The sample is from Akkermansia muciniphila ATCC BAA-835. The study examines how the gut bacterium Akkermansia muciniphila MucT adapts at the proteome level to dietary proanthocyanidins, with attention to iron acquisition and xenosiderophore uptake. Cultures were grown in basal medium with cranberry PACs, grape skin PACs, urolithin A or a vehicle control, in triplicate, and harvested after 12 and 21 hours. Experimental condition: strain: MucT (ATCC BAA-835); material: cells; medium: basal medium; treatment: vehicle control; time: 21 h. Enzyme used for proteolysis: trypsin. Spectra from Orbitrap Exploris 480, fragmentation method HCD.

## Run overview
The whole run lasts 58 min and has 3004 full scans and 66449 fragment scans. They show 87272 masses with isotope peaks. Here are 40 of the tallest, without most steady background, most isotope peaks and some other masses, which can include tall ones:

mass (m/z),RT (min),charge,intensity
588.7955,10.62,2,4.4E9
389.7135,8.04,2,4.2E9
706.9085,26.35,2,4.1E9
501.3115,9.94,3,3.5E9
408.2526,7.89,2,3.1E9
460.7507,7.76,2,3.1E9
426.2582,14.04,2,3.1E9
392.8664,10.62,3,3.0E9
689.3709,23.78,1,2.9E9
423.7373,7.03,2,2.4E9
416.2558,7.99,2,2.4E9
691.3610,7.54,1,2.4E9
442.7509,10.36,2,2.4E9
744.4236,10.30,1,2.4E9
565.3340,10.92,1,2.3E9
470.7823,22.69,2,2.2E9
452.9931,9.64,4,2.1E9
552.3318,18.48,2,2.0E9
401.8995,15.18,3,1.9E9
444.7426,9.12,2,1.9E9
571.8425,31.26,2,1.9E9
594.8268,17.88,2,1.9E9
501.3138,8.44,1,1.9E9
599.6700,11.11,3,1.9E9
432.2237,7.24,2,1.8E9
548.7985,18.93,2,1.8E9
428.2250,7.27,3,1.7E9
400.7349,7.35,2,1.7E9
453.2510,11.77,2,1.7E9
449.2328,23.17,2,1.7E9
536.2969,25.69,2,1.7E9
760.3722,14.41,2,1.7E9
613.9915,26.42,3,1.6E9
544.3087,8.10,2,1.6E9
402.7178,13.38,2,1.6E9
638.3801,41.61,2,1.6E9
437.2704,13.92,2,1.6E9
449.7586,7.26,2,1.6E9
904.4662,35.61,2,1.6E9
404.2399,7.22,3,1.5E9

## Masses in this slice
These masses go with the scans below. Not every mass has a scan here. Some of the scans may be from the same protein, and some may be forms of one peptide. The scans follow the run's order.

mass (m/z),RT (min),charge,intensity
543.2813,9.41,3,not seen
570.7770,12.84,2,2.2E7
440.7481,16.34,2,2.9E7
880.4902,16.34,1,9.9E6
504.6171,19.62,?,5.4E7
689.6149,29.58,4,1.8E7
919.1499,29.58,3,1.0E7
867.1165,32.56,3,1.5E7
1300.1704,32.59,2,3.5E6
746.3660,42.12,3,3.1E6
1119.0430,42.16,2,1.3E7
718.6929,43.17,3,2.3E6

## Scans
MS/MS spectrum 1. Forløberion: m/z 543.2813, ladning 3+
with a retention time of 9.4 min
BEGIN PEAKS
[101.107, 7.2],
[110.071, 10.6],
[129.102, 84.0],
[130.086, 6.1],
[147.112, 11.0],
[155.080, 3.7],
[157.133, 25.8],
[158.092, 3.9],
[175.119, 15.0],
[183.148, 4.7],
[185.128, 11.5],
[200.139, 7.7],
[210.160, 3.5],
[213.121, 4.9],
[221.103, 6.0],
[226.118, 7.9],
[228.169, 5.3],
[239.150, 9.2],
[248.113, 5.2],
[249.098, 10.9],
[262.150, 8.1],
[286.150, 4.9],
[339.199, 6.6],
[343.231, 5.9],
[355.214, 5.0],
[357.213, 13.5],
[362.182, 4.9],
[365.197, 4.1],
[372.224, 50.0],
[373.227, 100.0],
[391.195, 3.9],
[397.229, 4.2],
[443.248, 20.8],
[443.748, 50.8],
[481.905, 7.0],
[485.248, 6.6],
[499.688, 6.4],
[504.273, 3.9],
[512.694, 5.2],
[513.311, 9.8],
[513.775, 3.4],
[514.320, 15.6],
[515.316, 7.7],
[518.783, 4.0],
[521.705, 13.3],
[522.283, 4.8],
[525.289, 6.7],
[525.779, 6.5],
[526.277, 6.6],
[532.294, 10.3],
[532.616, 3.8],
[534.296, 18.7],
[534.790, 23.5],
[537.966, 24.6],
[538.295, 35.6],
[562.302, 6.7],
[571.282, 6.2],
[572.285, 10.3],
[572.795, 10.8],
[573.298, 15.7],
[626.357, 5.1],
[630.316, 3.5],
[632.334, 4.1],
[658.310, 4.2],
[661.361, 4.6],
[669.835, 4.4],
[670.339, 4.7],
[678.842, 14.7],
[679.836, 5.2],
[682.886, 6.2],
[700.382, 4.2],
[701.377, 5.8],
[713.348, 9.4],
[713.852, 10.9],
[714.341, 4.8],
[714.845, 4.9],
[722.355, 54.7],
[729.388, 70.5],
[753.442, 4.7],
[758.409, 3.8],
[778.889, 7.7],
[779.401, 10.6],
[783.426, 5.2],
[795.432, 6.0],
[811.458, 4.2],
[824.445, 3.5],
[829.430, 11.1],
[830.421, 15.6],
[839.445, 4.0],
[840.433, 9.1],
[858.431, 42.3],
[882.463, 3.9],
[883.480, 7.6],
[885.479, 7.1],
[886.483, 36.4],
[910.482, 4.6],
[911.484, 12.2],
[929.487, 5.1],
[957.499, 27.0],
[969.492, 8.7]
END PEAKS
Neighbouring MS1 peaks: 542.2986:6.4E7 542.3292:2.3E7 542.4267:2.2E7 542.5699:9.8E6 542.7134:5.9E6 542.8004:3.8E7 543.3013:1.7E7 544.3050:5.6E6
Hits:
  ALSPDERNRFHSAK (90%)
Explained peaks:
101.107 → K immonium
110.071 → H immonium
129.102 → y1-H2O
130.086 → y1-NH3
147.112 → y1
157.133 → a2
185.128 → b2
200.139 → y2-H2O
286.150 → y5-H2O 2+
481.905 → y12 3+
572.285 → y5-NH3
572.795 → y9 2+
630.316 → y10 2+
669.835 → y11-H2O 2+
670.339 → y11-NH3 2+
678.842 → y11 2+
713.348 → y12-H2O 2+
713.852 → y12-NH3 2+
722.355 → y12 2+
778.889 → y13 2+

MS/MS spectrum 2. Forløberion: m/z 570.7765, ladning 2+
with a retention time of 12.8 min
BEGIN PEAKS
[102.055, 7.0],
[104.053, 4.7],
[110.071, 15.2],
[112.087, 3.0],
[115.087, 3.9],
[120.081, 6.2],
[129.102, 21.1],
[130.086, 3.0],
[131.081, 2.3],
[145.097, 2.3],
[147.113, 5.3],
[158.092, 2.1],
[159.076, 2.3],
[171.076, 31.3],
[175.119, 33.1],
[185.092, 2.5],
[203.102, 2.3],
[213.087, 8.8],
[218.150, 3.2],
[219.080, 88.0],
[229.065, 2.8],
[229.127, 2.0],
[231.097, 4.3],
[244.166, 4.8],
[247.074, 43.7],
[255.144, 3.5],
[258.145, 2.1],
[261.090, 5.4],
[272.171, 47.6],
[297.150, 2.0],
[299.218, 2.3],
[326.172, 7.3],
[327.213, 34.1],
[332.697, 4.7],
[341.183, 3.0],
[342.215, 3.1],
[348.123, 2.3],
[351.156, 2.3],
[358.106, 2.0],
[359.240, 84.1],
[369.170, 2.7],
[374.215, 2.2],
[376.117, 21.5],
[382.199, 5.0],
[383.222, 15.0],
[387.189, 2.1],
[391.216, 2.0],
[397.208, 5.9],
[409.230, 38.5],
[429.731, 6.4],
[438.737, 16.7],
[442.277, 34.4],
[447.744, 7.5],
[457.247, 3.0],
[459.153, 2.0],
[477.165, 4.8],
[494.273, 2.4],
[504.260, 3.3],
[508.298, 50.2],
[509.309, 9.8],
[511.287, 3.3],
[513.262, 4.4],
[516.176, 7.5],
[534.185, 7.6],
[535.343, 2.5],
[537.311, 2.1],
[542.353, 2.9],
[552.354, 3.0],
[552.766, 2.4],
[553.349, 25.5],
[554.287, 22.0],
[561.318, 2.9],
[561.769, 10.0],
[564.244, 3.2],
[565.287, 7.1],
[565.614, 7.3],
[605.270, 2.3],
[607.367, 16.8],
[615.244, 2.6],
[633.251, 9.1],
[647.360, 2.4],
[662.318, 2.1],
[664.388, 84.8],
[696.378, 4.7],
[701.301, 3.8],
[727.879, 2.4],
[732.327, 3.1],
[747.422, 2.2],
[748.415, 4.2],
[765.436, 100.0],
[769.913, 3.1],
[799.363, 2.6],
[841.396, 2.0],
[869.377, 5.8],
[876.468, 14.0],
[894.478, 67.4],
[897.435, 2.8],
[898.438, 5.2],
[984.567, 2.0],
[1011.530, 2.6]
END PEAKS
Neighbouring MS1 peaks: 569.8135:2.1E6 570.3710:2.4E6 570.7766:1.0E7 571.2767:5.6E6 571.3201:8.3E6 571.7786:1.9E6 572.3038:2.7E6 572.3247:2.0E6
Hits:
  DMETGVVHPR (99%)
Explained peaks:
102.055 → E immonium
104.053 → M immonium
110.071 → H immonium
112.087 → R-NH3 immonium
131.081 → int. TG-CO
158.092 → y1-NH3
159.076 → int. TG
175.119 → y1
203.102 → int. ET-CO
213.087 → int. ET-H2O
219.080 → a2
229.065 → b2-H2O
231.097 → int. ET
247.074 → b2
255.144 → y2-NH3
258.145 → int. TGV
261.090 → int. ME
272.171 → y2
332.697 → y6 2+
348.123 → a3
358.106 → b3-H2O
374.215 → y7-H2O 2+
376.117 → b3
383.222 → y7 2+
387.189 → int. ETGV
409.230 → y3
438.737 → y8-H2O 2+
447.744 → y8 2+
459.153 → b4-H2O
477.165 → b4
504.260 → y9-H2O 2+
508.298 → y4
513.262 → y9 2+
516.176 → b5-H2O
534.185 → b5
561.769 → parent-H2O 2+
607.367 → y5
615.244 → b6-H2O
633.251 → b6
647.360 → y6-NH3
664.388 → y6
732.327 → b7
747.422 → y7-H2O
748.415 → y7-NH3
765.436 → y7
869.377 → b8
876.468 → y8-H2O
894.478 → y8

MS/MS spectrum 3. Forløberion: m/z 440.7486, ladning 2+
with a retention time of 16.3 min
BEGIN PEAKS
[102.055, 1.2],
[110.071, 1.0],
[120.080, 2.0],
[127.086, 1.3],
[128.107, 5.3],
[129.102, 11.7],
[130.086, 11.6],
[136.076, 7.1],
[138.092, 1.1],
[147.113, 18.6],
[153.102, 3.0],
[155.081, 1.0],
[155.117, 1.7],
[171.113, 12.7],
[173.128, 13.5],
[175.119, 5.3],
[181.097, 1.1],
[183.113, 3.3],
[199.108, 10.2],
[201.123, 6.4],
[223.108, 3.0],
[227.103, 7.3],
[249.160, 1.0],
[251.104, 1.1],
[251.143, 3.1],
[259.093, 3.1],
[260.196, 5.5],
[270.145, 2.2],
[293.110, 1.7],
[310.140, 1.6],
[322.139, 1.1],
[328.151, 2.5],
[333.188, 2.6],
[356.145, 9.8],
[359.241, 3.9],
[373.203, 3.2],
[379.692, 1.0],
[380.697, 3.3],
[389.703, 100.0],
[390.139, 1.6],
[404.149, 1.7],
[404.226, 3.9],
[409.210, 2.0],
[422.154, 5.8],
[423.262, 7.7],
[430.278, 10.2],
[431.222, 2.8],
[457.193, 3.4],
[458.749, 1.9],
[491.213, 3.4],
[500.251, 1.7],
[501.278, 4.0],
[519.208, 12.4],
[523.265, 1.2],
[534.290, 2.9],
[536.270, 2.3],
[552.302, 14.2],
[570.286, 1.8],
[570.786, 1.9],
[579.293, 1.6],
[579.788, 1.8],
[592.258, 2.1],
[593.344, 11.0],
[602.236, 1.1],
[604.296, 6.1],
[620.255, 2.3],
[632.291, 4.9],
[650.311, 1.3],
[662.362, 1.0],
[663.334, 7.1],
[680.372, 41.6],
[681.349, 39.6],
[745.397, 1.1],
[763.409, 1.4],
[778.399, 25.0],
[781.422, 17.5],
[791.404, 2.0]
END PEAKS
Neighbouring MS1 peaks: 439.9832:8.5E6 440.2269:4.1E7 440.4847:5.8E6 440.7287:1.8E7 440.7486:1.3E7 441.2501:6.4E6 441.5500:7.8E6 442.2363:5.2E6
Hits:
  VTSYAALR (99%)
Explained peaks:
136.076 → Y immonium
173.128 → a2
175.119 → y1
183.113 → b2-H2O
201.123 → b2
270.145 → b3-H2O
322.139 → int. SYA
359.241 → y3
430.278 → y4
593.344 → y5
662.362 → y6-H2O
680.372 → y6
763.409 → y7-H2O
781.422 → y7
Further peaks fit a co-eluting peptide: TPEEYLK (2+, m/z 440.23): y1 147.113, b2 199.108, y2 260.196, b3 328.151, y3 423.262, b4 457.193, y4 552.302, b5 620.255, y5 681.349, y6 778.399

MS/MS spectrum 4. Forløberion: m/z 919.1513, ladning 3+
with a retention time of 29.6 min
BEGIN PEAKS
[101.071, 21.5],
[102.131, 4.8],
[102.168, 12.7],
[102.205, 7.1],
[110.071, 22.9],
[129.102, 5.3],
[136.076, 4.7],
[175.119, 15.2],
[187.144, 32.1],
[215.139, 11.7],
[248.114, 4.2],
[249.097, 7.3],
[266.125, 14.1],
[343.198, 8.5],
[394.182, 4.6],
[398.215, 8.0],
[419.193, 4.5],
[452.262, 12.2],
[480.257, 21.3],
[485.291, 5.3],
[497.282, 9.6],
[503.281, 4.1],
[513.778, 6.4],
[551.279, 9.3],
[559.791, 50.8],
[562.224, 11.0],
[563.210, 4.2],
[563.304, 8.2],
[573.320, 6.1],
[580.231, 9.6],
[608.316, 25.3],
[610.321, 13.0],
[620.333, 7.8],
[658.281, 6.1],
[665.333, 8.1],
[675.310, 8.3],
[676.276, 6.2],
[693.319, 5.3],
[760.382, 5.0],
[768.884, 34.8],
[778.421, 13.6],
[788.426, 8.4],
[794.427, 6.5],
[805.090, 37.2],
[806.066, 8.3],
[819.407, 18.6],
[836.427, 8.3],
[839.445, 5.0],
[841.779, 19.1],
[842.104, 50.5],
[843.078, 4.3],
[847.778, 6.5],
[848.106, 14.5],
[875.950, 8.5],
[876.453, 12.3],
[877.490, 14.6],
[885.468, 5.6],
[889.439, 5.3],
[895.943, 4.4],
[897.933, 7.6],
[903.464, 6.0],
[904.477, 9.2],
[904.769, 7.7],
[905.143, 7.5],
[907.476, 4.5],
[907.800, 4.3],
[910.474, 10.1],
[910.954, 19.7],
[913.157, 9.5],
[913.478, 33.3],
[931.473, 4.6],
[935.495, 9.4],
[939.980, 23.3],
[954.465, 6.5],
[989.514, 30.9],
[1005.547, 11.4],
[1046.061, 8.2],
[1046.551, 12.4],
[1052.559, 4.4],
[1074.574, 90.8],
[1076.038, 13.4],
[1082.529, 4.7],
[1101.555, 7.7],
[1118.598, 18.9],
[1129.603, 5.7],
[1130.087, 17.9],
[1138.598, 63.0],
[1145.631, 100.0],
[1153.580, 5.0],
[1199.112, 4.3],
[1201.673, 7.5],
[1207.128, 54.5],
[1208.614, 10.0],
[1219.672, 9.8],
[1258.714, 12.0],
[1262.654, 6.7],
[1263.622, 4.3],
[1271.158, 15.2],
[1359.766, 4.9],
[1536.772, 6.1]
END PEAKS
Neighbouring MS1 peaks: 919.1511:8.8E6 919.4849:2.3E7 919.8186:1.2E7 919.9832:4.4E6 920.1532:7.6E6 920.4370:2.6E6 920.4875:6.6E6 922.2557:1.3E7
Hits:
  TLQHQGLVQITPGYTPPEFYPGRR (99%)
Explained peaks:
101.071 → Q immonium
110.071 → H immonium
136.076 → Y immonium
175.119 → y1
187.144 → a2
215.139 → b2
266.125 → int. QH
343.198 → b3
394.182 → int. QHQ
398.215 → y6 2+
419.193 → int. TPGY
452.262 → a4
480.257 → b4
485.291 → y4
503.281 → b9 2+
551.279 → y9-NH3 2+
559.791 → y9 2+
608.316 → b5
610.321 → y10 2+
665.333 → b6
768.884 → y13 2+
778.421 → b7
805.090 → y21 3+
819.407 → y14 2+
875.950 → y15 2+
876.453 → y15 2+ 13C
877.490 → b8
885.468 → y23 3+
907.476 → b17-H2O 2+
913.478 → parent-NH3 3+
931.473 → y16-NH3 2+
939.980 → y16 2+
989.514 → y17 2+
1005.547 → b9
1046.061 → y18 2+
1074.574 → y19 2+
1101.555 → y9-NH3
1130.087 → y20-NH3 2+
1138.598 → y20 2+
1201.673 → b11-H2O
1207.128 → y21 2+
1219.672 → b11
1271.158 → y22 2+
1536.772 → y13

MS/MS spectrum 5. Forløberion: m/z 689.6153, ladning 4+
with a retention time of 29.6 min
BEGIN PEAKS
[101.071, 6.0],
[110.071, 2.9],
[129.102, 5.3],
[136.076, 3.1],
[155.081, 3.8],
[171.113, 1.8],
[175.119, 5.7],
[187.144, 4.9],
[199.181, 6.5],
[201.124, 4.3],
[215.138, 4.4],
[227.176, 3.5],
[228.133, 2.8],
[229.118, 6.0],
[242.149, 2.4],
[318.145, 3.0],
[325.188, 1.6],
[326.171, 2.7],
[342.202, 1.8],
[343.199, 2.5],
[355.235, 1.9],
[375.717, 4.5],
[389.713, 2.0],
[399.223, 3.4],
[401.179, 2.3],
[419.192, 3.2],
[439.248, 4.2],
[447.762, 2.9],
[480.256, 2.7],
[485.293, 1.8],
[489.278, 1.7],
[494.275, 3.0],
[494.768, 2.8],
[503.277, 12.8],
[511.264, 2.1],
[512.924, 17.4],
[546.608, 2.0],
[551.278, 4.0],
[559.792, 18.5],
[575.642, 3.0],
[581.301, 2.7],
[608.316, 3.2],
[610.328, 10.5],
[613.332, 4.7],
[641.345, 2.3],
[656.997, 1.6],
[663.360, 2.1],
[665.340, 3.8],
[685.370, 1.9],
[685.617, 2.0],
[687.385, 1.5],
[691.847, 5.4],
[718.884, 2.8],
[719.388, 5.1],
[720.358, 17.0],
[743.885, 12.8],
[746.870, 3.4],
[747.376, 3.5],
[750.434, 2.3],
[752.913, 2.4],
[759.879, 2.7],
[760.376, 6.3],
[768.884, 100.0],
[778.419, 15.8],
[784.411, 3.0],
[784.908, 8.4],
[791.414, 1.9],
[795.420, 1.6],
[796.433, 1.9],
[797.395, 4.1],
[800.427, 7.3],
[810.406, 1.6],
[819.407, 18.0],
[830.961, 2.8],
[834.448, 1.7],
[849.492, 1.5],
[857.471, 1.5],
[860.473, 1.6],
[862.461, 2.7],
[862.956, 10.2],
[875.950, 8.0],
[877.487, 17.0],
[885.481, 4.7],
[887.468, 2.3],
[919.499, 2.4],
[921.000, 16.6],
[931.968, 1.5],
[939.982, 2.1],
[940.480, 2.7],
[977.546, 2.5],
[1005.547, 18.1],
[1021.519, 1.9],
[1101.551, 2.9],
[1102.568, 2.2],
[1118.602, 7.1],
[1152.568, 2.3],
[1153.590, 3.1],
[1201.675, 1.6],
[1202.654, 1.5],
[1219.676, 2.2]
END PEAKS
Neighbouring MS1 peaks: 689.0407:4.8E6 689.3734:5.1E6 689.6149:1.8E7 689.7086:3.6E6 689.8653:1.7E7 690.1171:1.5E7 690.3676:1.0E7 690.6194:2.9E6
The same neutral mass as scan 4, at another charge and at about the same time. Recurring here: that scan's b11, y1, y4, y9 2+, y13 2+, y14 2+, y15 2+ and y16 2+.
Hits:
  TLQHQGLVQITPGYTPPEFYPGRR (99%)
Explained peaks:
101.071 → Q immonium
110.071 → H immonium
136.076 → Y immonium
155.081 → int. PG
171.113 → int. GL
175.119 → y1
187.144 → a2
215.138 → b2
228.133 → int. VQ
242.149 → int. LQ
318.145 → int. PGY
325.188 → b3-H2O
326.171 → b3-NH3
343.199 → b3
389.713 → b7 2+
419.192 → int. TPGY
439.248 → b8 2+
480.256 → b4
485.293 → y4
494.275 → b9-H2O 2+
494.768 → b9-NH3 2+
503.277 → b9 2+
511.264 → y8 2+
512.924 → y13 3+
546.608 → y14 3+
551.278 → y9-NH3 2+
559.792 → y9 2+
608.316 → b5
665.340 → b6
687.385 → b13 2+
691.847 → y11 2+
720.358 → y12 2+
759.879 → y13-H2O 2+
760.376 → y13-NH3 2+
768.884 → y13 2+
778.419 → b7
795.420 → y6
810.406 → y14-H2O 2+
819.407 → y14 2+
849.492 → a8
860.473 → b8-NH3
875.950 → y15 2+
877.487 → b8
939.982 → y16 2+
940.480 → y16 2+ 13C
977.546 → a9
1005.547 → b9
1021.519 → y8
1101.551 → y9-NH3
1201.675 → b11-H2O
1202.654 → b11-NH3
1219.676 → b11

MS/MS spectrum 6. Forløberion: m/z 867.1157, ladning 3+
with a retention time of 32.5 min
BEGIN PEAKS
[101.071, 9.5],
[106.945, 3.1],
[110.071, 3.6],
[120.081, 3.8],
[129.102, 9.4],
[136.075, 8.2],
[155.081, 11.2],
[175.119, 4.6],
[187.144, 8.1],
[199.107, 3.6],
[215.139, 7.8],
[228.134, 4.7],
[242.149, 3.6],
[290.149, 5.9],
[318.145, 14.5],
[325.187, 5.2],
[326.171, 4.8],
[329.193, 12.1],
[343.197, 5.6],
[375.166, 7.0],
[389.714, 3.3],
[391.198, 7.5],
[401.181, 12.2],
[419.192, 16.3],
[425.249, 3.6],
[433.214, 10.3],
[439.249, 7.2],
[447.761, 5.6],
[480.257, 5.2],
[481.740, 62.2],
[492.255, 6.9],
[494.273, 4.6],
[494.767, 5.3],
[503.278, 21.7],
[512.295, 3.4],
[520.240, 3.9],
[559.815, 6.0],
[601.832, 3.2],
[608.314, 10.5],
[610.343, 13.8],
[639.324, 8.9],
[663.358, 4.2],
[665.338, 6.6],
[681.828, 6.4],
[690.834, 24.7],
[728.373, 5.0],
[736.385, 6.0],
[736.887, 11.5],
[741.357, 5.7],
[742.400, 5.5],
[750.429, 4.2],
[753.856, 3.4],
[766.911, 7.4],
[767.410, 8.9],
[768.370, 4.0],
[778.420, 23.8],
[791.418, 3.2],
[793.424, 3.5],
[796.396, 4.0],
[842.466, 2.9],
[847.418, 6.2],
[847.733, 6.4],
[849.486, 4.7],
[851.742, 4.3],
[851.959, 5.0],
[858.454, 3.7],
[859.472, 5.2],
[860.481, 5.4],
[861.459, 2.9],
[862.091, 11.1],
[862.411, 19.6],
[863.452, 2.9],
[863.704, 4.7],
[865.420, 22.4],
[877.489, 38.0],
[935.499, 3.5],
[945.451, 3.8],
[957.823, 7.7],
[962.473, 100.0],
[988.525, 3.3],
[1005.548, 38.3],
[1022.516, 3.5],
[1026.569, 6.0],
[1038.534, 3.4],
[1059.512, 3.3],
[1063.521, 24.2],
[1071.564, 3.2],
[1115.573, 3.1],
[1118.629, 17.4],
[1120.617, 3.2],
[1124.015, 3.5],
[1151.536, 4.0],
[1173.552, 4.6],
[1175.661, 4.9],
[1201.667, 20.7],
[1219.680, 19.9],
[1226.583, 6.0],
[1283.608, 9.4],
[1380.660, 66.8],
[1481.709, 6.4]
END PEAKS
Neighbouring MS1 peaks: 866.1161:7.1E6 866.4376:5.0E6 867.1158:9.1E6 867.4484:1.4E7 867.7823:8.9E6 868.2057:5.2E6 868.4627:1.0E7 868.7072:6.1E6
Relative to scan 4, the neutral mass is about 156.11 Da lighter. The peaks in common include that scan's b5, b6, b7, b8, b9, b9 2+, b11 and y1. Moved by the same mass, divided by the ion's charge: scan 4's y4 to 329.193 (y3 here), y9 2+ to 481.740 (y8 2+ here), y13 to 1380.660 (y12 here), y13 2+ to 690.834 (y12 2+ here), y14 2+ to 741.357 (y13 2+ here).
Hits:
  TLQHQGLVQITPGYTPPEFYPGR (99%)
Explained peaks:
101.071 → Q immonium
110.071 → H immonium
120.081 → F immonium
136.075 → Y immonium
155.081 → int. PG
175.119 → y1
187.144 → a2
199.107 → int. TP
215.139 → b2
228.134 → int. VQ
242.149 → int. LQ
318.145 → int. PGY
325.187 → b3-H2O
326.171 → b3-NH3
329.193 → y3
343.197 → b3
389.714 → b7 2+
419.192 → int. TPGY
433.214 → y7 2+
439.249 → b8 2+
480.257 → b4
481.740 → y8 2+
492.255 → y4
494.273 → b9-H2O 2+
494.767 → b9-NH3 2+
503.278 → b9 2+
559.815 → b10 2+
601.832 → b11-NH3 2+
608.314 → b5
610.343 → b11 2+
639.324 → y5
665.338 → b6
681.828 → y12-H2O 2+
690.834 → y12 2+
741.357 → y13 2+
750.429 → a7
768.370 → y6
778.420 → b7
847.418 → y7-H2O
859.472 → b8-H2O
860.481 → b8-H2O 13C
865.420 → y7
877.489 → b8
945.451 → y8-NH3
962.473 → y8
988.525 → b9-NH3
1005.548 → b9
1063.521 → y9
1118.629 → b10
1201.667 → b11-H2O
1219.680 → b11
1226.583 → y10
1283.608 → y11
1380.660 → y12
1481.709 → y13

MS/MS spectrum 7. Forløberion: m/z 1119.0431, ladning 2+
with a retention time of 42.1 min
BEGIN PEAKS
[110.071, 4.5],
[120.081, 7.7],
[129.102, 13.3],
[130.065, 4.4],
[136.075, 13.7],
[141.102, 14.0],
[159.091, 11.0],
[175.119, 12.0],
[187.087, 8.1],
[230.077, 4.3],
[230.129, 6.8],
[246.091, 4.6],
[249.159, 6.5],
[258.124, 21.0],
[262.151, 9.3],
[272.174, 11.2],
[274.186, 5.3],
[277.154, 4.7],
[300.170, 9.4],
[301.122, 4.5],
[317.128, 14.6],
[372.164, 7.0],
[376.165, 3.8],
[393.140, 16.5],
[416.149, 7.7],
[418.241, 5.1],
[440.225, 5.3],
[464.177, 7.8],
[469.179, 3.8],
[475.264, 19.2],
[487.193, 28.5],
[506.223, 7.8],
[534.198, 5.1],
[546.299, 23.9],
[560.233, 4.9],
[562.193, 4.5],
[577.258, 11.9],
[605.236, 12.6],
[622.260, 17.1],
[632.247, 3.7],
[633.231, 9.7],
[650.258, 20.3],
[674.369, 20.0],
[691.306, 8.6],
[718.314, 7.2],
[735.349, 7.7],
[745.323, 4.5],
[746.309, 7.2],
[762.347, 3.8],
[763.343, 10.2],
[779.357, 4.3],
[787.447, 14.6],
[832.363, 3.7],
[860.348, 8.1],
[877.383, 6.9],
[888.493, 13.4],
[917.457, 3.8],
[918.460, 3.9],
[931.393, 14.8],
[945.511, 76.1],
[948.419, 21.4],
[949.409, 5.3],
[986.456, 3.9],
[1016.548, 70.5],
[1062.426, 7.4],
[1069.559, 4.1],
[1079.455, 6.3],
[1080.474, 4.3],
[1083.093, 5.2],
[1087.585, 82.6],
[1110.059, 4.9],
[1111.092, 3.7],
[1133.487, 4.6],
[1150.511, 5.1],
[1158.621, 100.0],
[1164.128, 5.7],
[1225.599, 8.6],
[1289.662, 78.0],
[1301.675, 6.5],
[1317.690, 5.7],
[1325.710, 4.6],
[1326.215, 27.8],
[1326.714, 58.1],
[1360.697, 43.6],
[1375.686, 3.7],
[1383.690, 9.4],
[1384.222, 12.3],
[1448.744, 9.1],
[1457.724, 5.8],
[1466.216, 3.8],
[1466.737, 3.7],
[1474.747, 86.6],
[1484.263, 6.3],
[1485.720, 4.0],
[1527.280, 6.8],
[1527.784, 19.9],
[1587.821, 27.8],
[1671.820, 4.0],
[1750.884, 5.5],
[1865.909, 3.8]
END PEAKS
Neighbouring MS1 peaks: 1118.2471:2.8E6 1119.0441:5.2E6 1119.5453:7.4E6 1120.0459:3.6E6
Hits:
  AWNDYINAMAAAGTLQAGGVSR (99%)
Explained peaks:
136.075 → Y immonium
159.091 → W immonium
175.119 → y1
230.077 → int. ND
230.129 → a2
249.159 → int. YI-CO
258.124 → b2
262.151 → y2
277.154 → int. YI
317.128 → int. NAM
372.164 → b3
393.140 → int. NDY
418.241 → y4
469.179 → b4-H2O
475.264 → y5
487.193 → b4
506.223 → int. NDYI
546.299 → y6
622.260 → a5
632.247 → b5-H2O
633.231 → b5-NH3
650.258 → b5
735.349 → a6
745.323 → b6-H2O
746.309 → b6-NH3
763.343 → b6
787.447 → y8
860.348 → b7-NH3
877.383 → b7
888.493 → y9
931.393 → b8-NH3
945.511 → y10
948.419 → b8
1016.548 → y11
1062.426 → b9-NH3
1079.455 → b9
1087.585 → y12
1133.487 → b10-NH3
1150.511 → b10
1158.621 → y13
1289.662 → y14
1360.697 → y15
1457.724 → y16-NH3
1474.747 → y16
1587.821 → y17
1750.884 → y18
1865.909 → y19

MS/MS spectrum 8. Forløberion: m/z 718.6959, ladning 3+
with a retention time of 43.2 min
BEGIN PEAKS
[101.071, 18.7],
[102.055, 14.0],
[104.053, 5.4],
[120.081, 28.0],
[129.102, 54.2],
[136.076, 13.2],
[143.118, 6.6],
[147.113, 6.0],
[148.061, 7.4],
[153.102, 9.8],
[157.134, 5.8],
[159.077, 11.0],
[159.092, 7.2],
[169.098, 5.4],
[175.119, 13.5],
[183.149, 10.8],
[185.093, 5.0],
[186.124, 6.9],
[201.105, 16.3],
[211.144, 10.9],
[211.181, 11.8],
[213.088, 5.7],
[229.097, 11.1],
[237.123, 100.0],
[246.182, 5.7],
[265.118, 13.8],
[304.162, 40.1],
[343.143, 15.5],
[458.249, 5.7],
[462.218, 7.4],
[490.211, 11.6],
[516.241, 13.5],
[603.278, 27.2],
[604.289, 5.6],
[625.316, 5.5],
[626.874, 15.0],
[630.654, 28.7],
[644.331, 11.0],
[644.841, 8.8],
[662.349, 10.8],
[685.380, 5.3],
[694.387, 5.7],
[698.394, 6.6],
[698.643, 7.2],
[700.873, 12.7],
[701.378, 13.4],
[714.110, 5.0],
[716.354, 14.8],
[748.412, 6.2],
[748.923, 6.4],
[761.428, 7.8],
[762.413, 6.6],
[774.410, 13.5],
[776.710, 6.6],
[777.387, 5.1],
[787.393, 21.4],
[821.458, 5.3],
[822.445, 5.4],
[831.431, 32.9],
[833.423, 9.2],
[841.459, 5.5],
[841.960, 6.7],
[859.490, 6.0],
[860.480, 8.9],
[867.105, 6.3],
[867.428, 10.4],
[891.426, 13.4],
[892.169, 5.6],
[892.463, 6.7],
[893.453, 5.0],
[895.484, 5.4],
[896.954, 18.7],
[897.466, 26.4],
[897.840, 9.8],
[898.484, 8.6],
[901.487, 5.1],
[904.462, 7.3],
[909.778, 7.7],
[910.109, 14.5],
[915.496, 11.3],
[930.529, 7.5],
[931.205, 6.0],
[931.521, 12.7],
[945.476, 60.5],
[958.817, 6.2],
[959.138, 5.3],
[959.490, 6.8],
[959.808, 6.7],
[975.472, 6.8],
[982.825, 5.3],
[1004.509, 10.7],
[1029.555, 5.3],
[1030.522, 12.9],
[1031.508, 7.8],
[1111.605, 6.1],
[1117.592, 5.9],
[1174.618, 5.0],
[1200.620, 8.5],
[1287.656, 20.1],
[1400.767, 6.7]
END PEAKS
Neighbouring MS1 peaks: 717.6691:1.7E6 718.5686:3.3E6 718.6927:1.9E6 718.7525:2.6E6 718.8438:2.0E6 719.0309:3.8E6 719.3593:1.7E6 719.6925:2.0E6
Hits:
  TYPMNFLSGIDKALSPDER (90%)
Explained peaks:
102.055 → E immonium
104.053 → M immonium
120.081 → F immonium
136.076 → Y immonium
175.119 → y1
185.093 → int. SP
213.088 → int. PD
237.123 → a2
265.118 → b2
304.162 → y2
343.143 → int. PMN
458.249 → y8 2+
490.211 → int. PMNF
516.241 → y4
603.278 → y5
630.654 → y17 3+
644.331 → y12 2+
700.873 → y13 2+
701.378 → y13 2+ 13C
716.354 → y6
774.410 → y14 2+
787.393 → y7
831.431 → y15 2+
896.954 → y16 2+
915.496 → y8
945.476 → y17 2+
1030.522 → y9
1200.620 → y11
1287.656 → y12

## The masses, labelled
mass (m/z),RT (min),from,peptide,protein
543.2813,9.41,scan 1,ALSPDERNRFHSAK,Serine/threonine protein kinase (B2UP34)
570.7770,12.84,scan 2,DMETGVVHPR,Serine/threonine protein kinase (B2UP34)
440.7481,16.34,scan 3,VTSYAALR,Serine/threonine protein kinase (B2UP34)
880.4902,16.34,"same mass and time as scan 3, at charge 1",VTSYAALR,Serine/threonine protein kinase (B2UP34)
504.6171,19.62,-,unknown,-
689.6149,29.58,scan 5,TLQHQGLVQITPGYTPPEFYPGRR,Serine/threonine protein kinase (B2UP34)
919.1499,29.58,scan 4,TLQHQGLVQITPGYTPPEFYPGRR,Serine/threonine protein kinase (B2UP34)
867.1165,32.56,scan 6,TLQHQGLVQITPGYTPPEFYPGR,Serine/threonine protein kinase (B2UP34)
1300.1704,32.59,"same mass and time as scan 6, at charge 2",TLQHQGLVQITPGYTPPEFYPGR,Serine/threonine protein kinase (B2UP34)
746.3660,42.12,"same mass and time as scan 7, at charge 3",AWNDYINAMAAAGTLQAGGVSR,Serine/threonine protein kinase (B2UP34)
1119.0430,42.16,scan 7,AWNDYINAMAAAGTLQAGGVSR,Serine/threonine protein kinase (B2UP34)
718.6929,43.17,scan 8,TYPMNFLSGIDKALSPDER,Serine/threonine protein kinase (B2UP34)

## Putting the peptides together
- Scans 1, 2, 3, 4, 5, 6, 7 and 8: 7 peptides of Serine/threonine protein kinase (Amuc_1994, B2UP34). These scans cover residues 60-69, 192-215, 255-262 and 264-311 of its 349 residues.